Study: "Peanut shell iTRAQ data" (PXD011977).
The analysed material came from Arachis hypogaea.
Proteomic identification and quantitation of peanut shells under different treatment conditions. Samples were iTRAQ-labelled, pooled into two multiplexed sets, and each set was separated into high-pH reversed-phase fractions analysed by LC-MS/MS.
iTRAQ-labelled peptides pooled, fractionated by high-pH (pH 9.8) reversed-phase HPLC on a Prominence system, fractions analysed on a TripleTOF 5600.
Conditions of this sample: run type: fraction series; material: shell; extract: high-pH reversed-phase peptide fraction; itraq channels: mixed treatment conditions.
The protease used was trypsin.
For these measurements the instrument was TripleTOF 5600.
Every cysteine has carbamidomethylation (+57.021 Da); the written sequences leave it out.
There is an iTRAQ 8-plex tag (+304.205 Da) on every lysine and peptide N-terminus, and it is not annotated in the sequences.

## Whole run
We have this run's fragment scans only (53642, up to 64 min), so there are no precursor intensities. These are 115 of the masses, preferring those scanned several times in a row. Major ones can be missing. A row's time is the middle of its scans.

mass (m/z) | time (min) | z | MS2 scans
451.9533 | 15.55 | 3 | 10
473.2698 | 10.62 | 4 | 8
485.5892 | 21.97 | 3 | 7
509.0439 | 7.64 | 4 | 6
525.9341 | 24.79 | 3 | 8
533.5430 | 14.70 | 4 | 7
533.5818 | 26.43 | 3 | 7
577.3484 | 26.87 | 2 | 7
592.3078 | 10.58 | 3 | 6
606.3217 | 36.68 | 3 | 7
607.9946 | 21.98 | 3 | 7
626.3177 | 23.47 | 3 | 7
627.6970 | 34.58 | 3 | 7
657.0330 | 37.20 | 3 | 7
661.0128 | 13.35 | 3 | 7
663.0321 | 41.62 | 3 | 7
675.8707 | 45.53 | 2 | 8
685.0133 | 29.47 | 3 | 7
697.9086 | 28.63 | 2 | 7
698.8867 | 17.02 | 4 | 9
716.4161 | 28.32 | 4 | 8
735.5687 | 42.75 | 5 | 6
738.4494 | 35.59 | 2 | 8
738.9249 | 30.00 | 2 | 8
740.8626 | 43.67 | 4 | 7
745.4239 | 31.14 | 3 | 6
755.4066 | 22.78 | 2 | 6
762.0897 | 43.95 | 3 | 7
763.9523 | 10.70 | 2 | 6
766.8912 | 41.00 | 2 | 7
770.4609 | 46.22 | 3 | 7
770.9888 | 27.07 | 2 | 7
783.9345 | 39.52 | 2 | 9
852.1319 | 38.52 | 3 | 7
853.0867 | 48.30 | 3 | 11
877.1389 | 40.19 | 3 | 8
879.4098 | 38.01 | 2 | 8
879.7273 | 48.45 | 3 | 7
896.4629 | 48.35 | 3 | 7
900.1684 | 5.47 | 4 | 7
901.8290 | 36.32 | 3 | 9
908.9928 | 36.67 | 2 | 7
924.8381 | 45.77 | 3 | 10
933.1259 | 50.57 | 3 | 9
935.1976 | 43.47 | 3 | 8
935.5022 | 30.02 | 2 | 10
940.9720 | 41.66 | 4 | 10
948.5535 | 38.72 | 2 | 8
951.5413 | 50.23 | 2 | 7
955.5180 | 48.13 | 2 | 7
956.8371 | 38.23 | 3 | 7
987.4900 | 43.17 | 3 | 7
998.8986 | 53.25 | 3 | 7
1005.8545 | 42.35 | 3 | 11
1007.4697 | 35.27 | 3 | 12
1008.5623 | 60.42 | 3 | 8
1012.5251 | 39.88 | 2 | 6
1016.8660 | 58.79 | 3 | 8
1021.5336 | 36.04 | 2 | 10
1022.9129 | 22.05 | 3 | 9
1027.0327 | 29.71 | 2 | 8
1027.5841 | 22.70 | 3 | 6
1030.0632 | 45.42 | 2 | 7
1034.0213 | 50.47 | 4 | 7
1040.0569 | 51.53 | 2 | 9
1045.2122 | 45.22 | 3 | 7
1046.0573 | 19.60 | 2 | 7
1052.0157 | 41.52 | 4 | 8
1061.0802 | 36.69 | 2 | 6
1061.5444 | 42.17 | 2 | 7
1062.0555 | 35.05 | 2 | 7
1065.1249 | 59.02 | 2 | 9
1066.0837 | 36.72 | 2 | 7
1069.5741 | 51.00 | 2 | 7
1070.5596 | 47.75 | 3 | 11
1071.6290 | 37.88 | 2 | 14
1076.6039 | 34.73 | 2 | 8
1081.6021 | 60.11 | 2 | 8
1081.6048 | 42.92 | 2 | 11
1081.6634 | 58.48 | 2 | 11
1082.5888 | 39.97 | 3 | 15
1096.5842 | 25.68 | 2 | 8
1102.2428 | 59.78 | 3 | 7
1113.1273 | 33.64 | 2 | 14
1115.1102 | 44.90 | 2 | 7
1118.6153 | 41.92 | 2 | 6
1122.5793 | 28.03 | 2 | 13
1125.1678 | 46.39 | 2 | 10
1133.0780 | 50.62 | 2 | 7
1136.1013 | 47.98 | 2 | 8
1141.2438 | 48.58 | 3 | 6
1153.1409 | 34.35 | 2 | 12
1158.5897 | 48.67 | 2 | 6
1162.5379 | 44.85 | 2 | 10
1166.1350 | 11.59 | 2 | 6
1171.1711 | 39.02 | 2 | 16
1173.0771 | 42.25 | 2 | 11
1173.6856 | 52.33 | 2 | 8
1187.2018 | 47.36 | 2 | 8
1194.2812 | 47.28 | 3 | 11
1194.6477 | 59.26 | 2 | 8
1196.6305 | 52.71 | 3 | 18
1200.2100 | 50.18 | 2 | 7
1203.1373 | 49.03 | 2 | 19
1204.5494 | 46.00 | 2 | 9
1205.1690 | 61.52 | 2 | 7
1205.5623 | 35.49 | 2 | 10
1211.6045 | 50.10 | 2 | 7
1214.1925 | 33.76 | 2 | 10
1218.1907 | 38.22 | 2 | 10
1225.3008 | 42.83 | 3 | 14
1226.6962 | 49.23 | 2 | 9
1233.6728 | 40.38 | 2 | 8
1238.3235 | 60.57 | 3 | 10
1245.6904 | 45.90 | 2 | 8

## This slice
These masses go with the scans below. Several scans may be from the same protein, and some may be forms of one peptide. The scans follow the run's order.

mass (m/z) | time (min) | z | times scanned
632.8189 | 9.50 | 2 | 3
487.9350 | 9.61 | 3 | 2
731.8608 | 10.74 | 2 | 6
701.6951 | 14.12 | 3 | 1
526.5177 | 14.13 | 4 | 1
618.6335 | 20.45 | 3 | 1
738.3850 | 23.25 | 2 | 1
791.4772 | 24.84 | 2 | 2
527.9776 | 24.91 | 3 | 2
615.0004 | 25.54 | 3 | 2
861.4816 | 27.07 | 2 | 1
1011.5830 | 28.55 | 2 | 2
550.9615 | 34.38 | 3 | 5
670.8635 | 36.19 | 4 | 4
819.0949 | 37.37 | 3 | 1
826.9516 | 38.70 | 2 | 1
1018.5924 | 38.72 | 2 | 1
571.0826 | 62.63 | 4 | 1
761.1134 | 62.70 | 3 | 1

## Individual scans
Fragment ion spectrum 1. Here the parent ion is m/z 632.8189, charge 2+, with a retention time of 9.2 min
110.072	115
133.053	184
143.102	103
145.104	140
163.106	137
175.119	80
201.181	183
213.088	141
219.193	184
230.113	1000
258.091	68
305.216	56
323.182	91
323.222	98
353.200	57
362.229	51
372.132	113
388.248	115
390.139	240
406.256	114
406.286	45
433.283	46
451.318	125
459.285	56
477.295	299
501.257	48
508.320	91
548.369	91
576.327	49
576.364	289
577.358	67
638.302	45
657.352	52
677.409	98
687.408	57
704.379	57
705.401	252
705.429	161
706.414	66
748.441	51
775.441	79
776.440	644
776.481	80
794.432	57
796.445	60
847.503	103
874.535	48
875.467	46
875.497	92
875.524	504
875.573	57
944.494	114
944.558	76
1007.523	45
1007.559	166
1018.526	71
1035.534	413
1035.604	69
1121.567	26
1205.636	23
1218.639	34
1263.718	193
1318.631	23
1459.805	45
Annotated peaks: y2 (230.113), y3 (390.139), b1 (406.256), b2 (477.295), b3 (576.364), b4 (705.401), b5 (776.440), b6 (875.524), b7 (1035.534), y2-17 (213.088), y3-18 (372.132), b2-18 (459.285), b4-18 (687.408), a3 (548.369), a4 (677.409), a5 (748.441), int CP (258.091)
Top candidate: TAVEAVCPN
Confidence in the match: high

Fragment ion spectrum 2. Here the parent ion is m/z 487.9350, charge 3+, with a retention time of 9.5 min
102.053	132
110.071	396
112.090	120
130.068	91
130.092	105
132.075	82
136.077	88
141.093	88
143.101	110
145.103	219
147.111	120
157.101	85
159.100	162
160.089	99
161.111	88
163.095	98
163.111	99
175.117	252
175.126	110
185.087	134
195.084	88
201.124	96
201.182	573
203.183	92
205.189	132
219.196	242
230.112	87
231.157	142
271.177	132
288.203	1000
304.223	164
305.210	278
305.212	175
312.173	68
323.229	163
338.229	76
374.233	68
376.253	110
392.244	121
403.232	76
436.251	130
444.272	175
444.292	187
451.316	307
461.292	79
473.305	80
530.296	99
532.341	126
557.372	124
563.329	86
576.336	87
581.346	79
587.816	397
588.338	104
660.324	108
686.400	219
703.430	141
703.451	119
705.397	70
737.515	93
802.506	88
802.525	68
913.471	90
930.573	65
Annotated peaks: y1 (175.117), y2 (288.203), y3 (403.232), y5 (660.324), b1^2+ (231.157), b3 (703.451), b4 (802.506), b5 (930.573), b7^2+ (587.816), y2-17 (271.177), b2-17 (557.372), b3-17 (686.400), imm E (102.053), cleaved tag (305.212)
Top candidate: RIEVQEDLR
Confidence in the match: high

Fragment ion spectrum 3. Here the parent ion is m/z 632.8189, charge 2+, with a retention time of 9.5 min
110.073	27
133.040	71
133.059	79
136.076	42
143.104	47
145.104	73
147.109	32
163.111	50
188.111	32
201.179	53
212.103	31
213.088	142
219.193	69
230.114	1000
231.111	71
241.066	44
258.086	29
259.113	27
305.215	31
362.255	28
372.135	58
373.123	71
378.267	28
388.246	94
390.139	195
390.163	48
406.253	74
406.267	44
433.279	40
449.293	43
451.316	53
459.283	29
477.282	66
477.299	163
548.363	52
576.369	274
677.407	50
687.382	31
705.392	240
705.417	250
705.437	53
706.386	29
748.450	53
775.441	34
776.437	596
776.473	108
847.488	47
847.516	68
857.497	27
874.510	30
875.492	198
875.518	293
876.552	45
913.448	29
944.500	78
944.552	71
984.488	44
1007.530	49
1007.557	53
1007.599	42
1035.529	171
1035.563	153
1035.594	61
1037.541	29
The same precursor as scan 1 and at about the same time. Shared peaks include that scan's b2, b3, b4, b5, b6, b7, y2 and y3.
Annotated peaks: y1 (133.059), y2 (230.114), y3 (390.139), b1 (406.267), b2 (477.299), b3 (576.369), b4 (705.417), b5 (776.437), b6 (875.518), b7 (1035.529), y2-18 (212.103), y2-17 (213.088), y3-18 (372.135), y3-17 (373.123), b2-18 (459.283), b6-18 (857.497), a1 (378.267), a3 (548.363), a5 (748.450), a6 (847.516), a7 (1007.557), cleaved tag (305.215)
Top candidate: TAVEAVCPN
Confidence in the match: high

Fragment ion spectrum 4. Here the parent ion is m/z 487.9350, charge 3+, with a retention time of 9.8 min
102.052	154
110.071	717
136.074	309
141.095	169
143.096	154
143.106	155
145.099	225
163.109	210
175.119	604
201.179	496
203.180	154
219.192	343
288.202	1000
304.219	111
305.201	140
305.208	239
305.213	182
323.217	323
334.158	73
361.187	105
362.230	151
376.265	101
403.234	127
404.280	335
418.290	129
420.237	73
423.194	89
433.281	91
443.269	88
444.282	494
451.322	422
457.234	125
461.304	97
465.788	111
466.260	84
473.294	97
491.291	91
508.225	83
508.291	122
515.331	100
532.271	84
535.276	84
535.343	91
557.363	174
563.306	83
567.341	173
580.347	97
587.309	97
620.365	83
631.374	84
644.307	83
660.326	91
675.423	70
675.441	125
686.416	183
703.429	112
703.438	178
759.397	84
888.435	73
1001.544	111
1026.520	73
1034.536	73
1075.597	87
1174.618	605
Same precursor as scan 2 and at about the same time. Shared peaks include that scan's b3, y1, y2, y3 and y5.
Annotated peaks: y1 (175.119), y2 (288.202), y3 (403.234), y4 (532.271), y5 (660.326), y6 (759.397), y7 (888.435), y8 (1001.544), b3 (703.438), b5^2+ (465.788), b7 (1174.618), b2-17 (557.363), b3-17 (686.416), a3 (675.441), cleaved tag (305.213)
Top candidate: RIEVQEDLR
Confidence in the match: high

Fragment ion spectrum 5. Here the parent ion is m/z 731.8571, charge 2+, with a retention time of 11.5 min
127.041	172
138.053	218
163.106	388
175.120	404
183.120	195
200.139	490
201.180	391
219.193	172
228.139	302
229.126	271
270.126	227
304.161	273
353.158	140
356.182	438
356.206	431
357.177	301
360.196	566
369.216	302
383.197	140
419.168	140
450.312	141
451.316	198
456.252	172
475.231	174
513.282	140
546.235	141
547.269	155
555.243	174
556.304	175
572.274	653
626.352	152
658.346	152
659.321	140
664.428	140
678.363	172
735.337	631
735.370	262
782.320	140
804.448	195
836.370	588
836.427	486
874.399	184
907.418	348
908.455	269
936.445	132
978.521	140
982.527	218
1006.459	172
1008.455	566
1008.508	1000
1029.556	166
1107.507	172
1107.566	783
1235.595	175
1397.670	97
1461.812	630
Annotated peaks: nothing assigned
Top candidate: not identified

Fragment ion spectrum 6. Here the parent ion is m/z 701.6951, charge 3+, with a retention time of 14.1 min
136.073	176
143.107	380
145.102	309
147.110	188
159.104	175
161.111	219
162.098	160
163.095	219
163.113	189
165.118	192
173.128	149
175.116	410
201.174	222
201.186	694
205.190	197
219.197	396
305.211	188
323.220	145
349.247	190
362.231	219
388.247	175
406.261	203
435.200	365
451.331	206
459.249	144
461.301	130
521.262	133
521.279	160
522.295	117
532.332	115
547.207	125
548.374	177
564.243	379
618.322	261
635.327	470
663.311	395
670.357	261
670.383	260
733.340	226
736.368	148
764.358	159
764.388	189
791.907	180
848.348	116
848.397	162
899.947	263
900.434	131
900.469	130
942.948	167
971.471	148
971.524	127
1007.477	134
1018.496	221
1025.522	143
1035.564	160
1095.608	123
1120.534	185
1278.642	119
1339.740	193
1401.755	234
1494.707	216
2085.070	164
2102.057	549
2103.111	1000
Annotated peaks: y1 (175.116), y3 (435.200), y4 (564.243), y5 (663.311), y6 (1095.608), y8 (1339.740), y8^2+ (670.383), y10^2+ (791.907), b1 (406.261), b2 (521.279), b3 (635.327), b4 (764.388), b10^2+ (900.469), cleaved tag (305.211)
Top candidate: TDNEPFKVEMER
Confidence in the match: high

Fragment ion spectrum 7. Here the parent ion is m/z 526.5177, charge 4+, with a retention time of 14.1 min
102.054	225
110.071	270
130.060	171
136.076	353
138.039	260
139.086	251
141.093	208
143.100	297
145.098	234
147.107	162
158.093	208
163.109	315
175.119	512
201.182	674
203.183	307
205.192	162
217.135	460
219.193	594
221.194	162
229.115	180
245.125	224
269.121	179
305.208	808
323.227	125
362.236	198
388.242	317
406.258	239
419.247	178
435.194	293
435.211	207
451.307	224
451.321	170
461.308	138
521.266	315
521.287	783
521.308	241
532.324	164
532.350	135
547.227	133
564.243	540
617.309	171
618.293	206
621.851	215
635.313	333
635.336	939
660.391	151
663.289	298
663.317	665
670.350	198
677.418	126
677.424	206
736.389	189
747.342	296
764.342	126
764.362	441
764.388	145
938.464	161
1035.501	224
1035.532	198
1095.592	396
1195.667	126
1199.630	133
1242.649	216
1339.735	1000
The same neutral mass as scan 6, at another charge and at about the same time. Shared peaks include that scan's b2, b3, y1, y3, y4, y5, y6 and y8.
Annotated peaks: y1 (175.119), y3 (435.194), y4 (564.243), y5 (663.317), y6 (1095.592), y7^2+ (621.851), y8 (1339.735), b1 (406.258), b2 (521.287), b3 (635.336), b4 (764.362), y1-17 (158.093), y4-17 (547.227), b3-18 (617.309), b3-17 (618.293), b4-17 (747.342), int PFK (677.424), imm E (102.054)
Top candidate: TDNEPFKVEMER
Confidence in the match: high

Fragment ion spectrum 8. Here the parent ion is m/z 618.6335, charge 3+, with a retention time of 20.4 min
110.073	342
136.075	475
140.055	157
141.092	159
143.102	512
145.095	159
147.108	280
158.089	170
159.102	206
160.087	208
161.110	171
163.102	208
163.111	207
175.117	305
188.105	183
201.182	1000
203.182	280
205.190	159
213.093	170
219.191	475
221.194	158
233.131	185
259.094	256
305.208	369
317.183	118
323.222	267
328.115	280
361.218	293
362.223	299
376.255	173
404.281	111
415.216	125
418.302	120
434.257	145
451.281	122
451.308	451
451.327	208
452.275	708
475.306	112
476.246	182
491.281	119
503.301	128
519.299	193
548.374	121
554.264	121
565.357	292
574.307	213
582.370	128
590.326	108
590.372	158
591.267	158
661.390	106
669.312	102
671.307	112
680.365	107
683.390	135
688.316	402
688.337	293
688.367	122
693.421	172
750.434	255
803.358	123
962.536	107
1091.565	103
Annotated peaks: y1 (175.117), y3 (361.218), y4 (476.246), y5 (591.267), y6 (688.316), y7 (803.358), b1 (452.275), b2 (565.357), b3 (693.421), b4 (750.434), y1-17 (158.089), cleaved tag (305.208)
Top candidate: FLQGAETDPDDVSR
Confidence in the match: high

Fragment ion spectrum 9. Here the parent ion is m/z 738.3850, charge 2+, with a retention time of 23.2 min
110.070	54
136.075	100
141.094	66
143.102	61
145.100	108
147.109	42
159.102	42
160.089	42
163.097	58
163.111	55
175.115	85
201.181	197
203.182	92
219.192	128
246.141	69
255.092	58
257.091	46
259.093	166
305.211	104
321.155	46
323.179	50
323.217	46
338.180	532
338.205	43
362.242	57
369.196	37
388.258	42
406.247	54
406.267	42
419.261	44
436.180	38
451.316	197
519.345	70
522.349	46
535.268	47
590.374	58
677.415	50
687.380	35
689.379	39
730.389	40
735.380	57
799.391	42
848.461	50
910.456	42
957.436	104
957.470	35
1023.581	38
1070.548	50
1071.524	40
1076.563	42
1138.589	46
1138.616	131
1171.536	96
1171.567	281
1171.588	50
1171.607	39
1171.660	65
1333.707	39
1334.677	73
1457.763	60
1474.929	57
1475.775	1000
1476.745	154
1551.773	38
Annotated peaks: y2 (338.180), y8 (957.436), b1 (406.267), b2 (519.345), b3 (590.374), b4 (677.415), b7 (1023.581), b8 (1138.616), y2-17 (321.155), y3-17 (436.180), prec (1475.775), imm Y (136.075), cleaved tag (305.211)
Top candidate: TLASFAQDYR
Confidence in the match: high

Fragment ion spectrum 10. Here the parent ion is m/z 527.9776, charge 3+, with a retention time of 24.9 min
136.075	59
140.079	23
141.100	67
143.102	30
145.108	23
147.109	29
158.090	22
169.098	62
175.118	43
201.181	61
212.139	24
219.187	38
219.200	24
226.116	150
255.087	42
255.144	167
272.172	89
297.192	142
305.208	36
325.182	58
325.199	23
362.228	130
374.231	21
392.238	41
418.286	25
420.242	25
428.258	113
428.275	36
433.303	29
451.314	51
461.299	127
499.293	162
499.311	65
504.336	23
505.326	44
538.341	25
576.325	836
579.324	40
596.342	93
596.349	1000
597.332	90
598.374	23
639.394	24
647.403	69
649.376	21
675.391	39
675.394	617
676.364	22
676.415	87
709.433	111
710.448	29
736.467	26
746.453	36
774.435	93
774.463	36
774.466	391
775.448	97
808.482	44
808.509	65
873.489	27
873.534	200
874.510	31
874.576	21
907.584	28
Annotated peaks: y1 (175.118), y2 (272.172), y4 (428.258), y5 (499.293), y6 (596.349), y7 (709.433), y8 (808.509), y9 (907.584), b1 (362.228), b2 (461.299), b3 (576.325), b4 (675.394), b5 (774.466), b6 (873.534), y1-17 (158.090), y2-17 (255.144), y6-17 (579.324), a2 (433.303), a4 (647.403), int PA-28 (141.100), int PA (169.098), int PAG (226.116)
Top candidate: GVDVVVIPAGVPR
Confidence in the match: high

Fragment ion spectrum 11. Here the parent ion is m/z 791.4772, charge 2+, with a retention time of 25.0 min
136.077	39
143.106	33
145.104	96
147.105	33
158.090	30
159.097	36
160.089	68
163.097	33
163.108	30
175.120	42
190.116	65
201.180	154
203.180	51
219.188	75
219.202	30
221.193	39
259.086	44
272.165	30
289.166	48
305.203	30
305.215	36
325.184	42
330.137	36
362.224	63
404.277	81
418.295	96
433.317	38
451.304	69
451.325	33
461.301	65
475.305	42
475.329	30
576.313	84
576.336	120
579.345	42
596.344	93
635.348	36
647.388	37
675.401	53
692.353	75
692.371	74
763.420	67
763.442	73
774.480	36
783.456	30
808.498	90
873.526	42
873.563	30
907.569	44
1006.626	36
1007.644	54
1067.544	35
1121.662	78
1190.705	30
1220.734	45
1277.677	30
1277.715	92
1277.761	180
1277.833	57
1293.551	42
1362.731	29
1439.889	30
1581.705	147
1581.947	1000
The same neutral mass as scan 10, in a different charge state and at about the same time. The peaks in common include scan 10's b3, b4, b5, b6, y1, y6, y8 and y9.
Annotated peaks: y1 (175.120), y6 (596.344), y8 (808.498), y9 (907.569), y10 (1006.626), y11 (1121.662), y12 (1220.734), b2 (461.301), b3 (576.336), b4 (675.401), b5 (774.480), b6 (873.526), y1-17 (158.090), prec (1581.947)
Top candidate: GVDVVVIPAGVPR
Confidence in the match: high

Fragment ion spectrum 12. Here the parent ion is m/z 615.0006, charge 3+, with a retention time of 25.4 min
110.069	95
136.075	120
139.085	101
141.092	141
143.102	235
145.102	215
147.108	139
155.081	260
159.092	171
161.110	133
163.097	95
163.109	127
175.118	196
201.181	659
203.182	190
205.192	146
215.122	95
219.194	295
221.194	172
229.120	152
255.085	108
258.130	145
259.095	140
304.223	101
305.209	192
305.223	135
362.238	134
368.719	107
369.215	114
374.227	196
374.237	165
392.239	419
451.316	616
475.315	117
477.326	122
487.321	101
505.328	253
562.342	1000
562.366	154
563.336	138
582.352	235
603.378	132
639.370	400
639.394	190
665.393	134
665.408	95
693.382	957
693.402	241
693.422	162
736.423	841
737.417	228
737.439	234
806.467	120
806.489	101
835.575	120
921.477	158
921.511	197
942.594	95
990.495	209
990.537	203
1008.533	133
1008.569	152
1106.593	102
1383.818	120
Annotated peaks: y1 (451.316), y2 (582.352), y3 (639.370), y4 (736.423), y4^2+ (368.719), b1 (392.239), b2 (505.328), b3 (562.342), b4 (693.382), b5 (806.467), b6 (921.511), b7 (1008.533), b2-18 (487.321), b7-18 (990.537), a2 (477.326), a4 (665.393), int PG (155.081), cleaved tag (305.209)
Top candidate: SIGMIDSVPGMK
Confidence in the match: high

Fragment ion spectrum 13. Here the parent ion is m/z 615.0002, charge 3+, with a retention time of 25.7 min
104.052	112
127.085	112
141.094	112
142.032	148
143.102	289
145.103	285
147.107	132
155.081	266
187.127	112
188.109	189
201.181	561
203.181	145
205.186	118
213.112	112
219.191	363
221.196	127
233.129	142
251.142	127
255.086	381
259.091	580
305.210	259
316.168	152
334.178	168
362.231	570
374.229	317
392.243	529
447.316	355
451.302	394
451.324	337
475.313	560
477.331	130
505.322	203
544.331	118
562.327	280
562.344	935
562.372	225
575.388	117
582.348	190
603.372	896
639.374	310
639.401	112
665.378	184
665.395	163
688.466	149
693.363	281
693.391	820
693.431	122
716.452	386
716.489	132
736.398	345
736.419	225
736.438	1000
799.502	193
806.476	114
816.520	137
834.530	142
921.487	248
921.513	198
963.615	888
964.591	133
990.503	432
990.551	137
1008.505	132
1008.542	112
Same precursor as scan 12 and at about the same time. Shared peaks include that scan's b4, b5, b6, b7, y1, y2, y3 and y4.
Annotated peaks: y1 (451.324), y2 (582.348), y3 (639.374), y4 (736.438), b1 (392.243), b2 (505.322), b3 (562.344), b4 (693.391), b5 (806.476), b6 (921.513), b7 (1008.542), b3-18 (544.331), a2 (477.331), a4 (665.395), imm M (104.052)
Top candidate: SIGMIDSVPGMK
Confidence in the match: high

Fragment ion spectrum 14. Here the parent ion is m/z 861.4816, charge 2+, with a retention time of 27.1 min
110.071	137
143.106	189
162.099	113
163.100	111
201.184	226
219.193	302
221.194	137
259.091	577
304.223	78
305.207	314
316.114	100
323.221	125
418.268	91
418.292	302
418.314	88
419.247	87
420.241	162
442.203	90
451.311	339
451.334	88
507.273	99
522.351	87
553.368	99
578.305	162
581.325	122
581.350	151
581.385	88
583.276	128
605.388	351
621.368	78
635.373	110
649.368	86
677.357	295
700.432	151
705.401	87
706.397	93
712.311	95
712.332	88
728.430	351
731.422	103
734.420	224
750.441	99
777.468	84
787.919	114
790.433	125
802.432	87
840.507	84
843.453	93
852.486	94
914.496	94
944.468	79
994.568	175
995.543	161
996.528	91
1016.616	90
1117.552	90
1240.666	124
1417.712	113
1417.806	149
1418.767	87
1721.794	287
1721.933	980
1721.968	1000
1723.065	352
Annotated peaks: y1 (451.311), y3 (605.388), y4 (734.420), y6 (994.568), b1 (418.292), b2 (581.350), b3 (728.430), a2 (553.368), a3 (700.432), prec-18^2+ (852.486), prec (1721.968)
Top candidate: LYFPYEPGK
Confidence in the match: fairly high

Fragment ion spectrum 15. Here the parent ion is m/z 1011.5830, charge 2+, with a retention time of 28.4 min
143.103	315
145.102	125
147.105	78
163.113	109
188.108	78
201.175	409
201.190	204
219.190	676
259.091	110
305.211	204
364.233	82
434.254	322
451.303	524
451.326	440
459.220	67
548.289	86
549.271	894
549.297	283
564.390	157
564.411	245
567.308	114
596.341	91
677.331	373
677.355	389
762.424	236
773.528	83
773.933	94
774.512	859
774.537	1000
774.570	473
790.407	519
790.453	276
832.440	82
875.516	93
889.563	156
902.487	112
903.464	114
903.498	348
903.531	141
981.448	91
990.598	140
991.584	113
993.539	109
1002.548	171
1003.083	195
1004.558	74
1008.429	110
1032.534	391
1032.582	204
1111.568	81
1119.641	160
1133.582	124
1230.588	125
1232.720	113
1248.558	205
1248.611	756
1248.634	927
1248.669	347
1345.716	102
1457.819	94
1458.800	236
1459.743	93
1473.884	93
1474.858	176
Annotated peaks: y1 (451.326), y2 (564.411), y4 (774.537), y5 (889.563), y6 (990.598), y7 (1119.641), y8 (1232.720), y10 (1473.884), b1 (434.254), b2 (549.271), b3 (677.331), b4 (790.407), b5 (903.498), b6 (1032.534), b7 (1133.582), b8 (1248.634), b8-18 (1230.588), a4 (762.424), prec-17^2+ (1003.083), cleaved tag (305.211)
Top candidate: EDQLLETDPILK
Confidence in the match: high

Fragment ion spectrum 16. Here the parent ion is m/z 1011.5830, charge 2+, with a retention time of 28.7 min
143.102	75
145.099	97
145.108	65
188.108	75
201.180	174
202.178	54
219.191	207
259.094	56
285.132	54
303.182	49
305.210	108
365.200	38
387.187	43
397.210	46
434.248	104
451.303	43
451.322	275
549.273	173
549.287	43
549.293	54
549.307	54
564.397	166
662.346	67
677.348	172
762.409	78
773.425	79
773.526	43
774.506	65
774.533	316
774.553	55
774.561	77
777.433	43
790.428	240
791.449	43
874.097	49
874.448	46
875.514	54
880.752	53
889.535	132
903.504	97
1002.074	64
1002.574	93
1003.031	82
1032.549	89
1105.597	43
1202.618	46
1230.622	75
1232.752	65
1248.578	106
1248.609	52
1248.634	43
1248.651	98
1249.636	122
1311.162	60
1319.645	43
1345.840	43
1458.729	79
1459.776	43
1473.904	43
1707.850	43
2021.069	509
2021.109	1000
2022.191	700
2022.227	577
The same precursor as scan 15 and at about the same time. The peaks in common include that scan's b1, b5, b6, b8, y1, y2, y4 and y10.
Annotated peaks: y1 (451.322), y2 (564.397), y4 (774.533), y8 (1232.752), y9 (1345.840), y10 (1473.904), b1 (434.248), b2 (549.287), b3 (677.348), b4 (790.428), b5 (903.504), b6 (1032.549), b8 (1248.634), b8-18 (1230.622), a5 (875.514), prec-18^2+ (1002.574)
Top candidate: EDQLLETDPILK
Confidence in the match: high

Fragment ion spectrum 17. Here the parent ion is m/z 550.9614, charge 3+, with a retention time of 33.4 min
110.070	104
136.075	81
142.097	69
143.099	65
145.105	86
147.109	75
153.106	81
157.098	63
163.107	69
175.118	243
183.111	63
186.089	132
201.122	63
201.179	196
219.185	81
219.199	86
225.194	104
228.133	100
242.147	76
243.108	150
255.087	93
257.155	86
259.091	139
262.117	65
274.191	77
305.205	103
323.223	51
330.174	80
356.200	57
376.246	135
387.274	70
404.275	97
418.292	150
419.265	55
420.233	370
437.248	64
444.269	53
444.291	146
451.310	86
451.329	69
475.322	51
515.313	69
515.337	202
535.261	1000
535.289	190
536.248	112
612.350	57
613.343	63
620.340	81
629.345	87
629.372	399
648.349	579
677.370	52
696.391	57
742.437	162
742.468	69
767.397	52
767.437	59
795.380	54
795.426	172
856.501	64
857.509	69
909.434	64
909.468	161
Annotated peaks: y1 (175.118), y2 (274.191), y3 (387.274), y4 (444.291), y5 (515.337), y6 (629.372), y7 (742.468), y8 (856.501), b1 (420.233), b2 (535.261), b3 (648.349), b4 (795.426), b5 (909.468), y6-17 (612.350), int NA (186.089), int NI (228.133), int NAG (243.108), int FN (262.117), y8 isotope (857.509)
Top candidate: DDLFNINAGIVR
Confidence in the match: high

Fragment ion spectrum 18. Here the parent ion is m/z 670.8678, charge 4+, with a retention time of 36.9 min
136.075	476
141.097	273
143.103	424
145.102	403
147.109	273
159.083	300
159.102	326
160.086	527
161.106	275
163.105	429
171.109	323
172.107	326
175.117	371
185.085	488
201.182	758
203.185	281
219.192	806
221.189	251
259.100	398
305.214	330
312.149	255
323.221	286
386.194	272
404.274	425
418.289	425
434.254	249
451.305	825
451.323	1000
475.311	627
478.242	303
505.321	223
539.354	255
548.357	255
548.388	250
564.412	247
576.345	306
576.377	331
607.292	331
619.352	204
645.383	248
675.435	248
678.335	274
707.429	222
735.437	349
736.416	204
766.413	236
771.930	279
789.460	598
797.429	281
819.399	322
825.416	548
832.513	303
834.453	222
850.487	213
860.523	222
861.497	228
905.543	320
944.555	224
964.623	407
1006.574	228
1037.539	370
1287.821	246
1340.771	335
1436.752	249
Annotated peaks: y1 (175.117), y5 (944.555), y10^2+ (736.416), y11^2+ (771.930), b1 (418.289), b2 (475.311), b4 (735.437), b6 (905.543), b7 (1006.574), b11 (1436.752), imm Y (136.075)
Top candidate: LGPYVATMAEVEGLEAHKR selected as M+1
Confidence in the match: high

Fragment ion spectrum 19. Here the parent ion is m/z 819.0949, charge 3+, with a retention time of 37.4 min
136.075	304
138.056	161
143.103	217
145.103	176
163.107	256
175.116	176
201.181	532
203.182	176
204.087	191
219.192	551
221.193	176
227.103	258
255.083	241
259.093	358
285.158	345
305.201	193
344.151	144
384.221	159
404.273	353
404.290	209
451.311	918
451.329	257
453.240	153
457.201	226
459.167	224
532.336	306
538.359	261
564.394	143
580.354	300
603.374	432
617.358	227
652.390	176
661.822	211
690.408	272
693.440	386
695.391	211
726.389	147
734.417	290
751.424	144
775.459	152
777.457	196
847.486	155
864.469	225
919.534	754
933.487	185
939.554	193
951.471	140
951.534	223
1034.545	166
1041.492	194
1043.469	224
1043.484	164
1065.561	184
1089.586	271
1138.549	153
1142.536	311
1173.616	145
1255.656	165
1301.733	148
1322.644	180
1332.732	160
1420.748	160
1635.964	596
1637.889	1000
Annotated peaks: nothing assigned
Top candidate: unknown

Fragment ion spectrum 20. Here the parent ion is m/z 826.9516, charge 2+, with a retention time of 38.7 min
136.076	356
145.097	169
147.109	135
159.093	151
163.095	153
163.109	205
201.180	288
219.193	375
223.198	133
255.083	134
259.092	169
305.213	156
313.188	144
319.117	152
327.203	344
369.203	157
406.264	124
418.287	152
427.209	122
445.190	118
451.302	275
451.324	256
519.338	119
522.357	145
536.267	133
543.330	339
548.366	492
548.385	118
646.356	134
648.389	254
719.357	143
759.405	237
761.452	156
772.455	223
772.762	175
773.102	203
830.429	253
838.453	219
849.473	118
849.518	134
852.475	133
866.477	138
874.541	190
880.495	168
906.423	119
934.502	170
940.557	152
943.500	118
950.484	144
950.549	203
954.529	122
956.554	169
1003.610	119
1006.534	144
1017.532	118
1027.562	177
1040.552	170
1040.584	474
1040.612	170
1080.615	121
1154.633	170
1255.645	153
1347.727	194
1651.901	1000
Annotated peaks: nothing assigned
Top candidate: unidentified

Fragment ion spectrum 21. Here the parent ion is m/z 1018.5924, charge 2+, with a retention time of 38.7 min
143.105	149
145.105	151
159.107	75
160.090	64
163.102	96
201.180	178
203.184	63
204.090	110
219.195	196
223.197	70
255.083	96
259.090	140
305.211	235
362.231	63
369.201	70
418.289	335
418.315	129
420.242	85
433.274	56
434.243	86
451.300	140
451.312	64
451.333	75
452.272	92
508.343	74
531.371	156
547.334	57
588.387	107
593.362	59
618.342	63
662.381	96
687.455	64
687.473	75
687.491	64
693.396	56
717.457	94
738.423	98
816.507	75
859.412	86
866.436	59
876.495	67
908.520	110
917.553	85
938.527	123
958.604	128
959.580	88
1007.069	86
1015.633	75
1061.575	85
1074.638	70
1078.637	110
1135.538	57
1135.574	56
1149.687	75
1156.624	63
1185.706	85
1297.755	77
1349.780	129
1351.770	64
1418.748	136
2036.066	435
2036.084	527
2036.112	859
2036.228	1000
Annotated peaks: y1 (451.312), y2 (508.343), y4 (738.423), y6 (908.520), y8 (1078.637), y9 (1149.687), y11 (1349.780), b1 (418.289), b2 (531.371), b3 (588.387), b4 (687.473), b5 (816.507), b7 (958.604), b10 (1185.706), cleaved tag (305.211)
Top candidate: LIGVEAAGLGLETGK
Confidence in the match: high

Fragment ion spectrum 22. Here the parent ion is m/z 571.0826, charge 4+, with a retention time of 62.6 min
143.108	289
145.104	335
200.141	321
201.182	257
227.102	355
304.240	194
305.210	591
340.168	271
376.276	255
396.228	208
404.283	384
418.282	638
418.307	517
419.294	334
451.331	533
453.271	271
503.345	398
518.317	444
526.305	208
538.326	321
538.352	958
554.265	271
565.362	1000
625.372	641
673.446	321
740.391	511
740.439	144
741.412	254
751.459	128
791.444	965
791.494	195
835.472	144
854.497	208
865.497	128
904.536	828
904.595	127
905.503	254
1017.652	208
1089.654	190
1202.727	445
Annotated peaks: y2 (538.352), y3 (625.372), b2 (565.362), b5 (904.536), b8 (1202.727), y5-18 (835.472), int PEII (453.271), cleaved tag (305.210)
Top candidate: LFPEIIANILLDSSK
Confidence in the match: fairly high

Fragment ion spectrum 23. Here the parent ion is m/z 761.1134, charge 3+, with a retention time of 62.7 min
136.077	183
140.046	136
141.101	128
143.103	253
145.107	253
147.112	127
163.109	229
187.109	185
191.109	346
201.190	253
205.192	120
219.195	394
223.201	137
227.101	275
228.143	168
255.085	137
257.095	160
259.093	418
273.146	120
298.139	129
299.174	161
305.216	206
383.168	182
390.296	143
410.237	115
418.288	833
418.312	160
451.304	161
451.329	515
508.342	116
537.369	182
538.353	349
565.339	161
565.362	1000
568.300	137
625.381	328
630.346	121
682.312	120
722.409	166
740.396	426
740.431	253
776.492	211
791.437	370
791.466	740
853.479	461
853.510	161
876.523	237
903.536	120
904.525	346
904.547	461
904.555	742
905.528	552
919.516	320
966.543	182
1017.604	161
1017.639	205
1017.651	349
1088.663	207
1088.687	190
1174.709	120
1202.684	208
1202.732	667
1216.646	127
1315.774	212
The same neutral mass as scan 22, at another charge and at about the same time. Recurring here: scan 22's b2, b5, b8, y2 and y3.
Annotated peaks: y2 (538.353), y3 (625.381), y4 (740.396), y5 (853.479), b2 (565.362), b4 (791.466), b5 (904.547), b6 (1017.639), b7 (1088.663), b8 (1202.732), b9 (1315.774), y4-18 (722.409), a1 (390.296), a2 (537.369), a8 (1174.709)
Top candidate: LFPEIIANILLDSSK
Confidence in the match: high

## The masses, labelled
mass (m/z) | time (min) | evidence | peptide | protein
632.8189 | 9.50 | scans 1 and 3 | TAVEAVCPN | peroxidase (A0A444ZDP0)
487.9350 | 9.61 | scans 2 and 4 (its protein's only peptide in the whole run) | RIEVQEDLR | Peroxisomal membrane protein PEX14 (A0A445EQ38) (rests on one peptide)
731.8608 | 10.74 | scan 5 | unlabelled | -
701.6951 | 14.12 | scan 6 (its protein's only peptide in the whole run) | TDNEPFKVEMER | Beta-galactosidase (A0A445AAT1) (rests on one peptide)
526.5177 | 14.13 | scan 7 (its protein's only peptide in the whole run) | TDNEPFKVEMER | Beta-galactosidase (A0A445AAT1) (rests on one peptide)
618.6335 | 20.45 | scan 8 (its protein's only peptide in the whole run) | FLQGAETDPDDVSR | non-specific serine/threonine protein kinase (A0A445BVP3) (rests on one peptide)
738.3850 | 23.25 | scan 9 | TLASFAQDYR | Exocyst complex component Sec8 (A0A444XSD6)
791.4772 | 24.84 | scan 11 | GVDVVVIPAGVPR | malate dehydrogenase (A0A445BC02)
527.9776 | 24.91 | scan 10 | GVDVVVIPAGVPR | malate dehydrogenase (A0A445BC02)
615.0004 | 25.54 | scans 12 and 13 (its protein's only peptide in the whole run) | SIGMIDSVPGMK | THI1 (rests on one peptide)
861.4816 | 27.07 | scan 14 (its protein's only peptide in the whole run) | LYFPYEPGK | MSP domain-containing protein (A0A444Y4U6) (rests on one peptide)
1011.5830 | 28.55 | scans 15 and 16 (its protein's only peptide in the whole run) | EDQLLETDPILK | Thylakoid soluble phosphoprotein (A0A445AMZ4) (rests on one peptide)
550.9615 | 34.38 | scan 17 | DDLFNINAGIVR | malate dehydrogenase (A0A445BC02)
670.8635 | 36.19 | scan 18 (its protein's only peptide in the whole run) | LGPYVATMAEVEGLEAHKR selected as M+1 | Histidinol dehydrogenase, chloroplastic (A0A444WPM8) (rests on one peptide)
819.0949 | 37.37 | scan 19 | unlabelled | -
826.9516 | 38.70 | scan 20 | unlabelled | -
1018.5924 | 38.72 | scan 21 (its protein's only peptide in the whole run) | LIGVEAAGLGLETGK | Tryptophan synthase (A0A445AP96) (rests on one peptide)
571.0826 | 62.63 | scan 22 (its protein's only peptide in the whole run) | LFPEIIANILLDSSK | protein-serine/threonine phosphatase (A0A445D7P7) (rests on one peptide)
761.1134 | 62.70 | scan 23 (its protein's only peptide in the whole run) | LFPEIIANILLDSSK | protein-serine/threonine phosphatase (A0A445D7P7) (rests on one peptide)

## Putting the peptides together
- Scans 10, 11 and 17: 2 peptides of malate dehydrogenase (Ahy_A10g051204, A0A445BC02). These scans cover residues 162-174 and 181-192 of its 413 residues.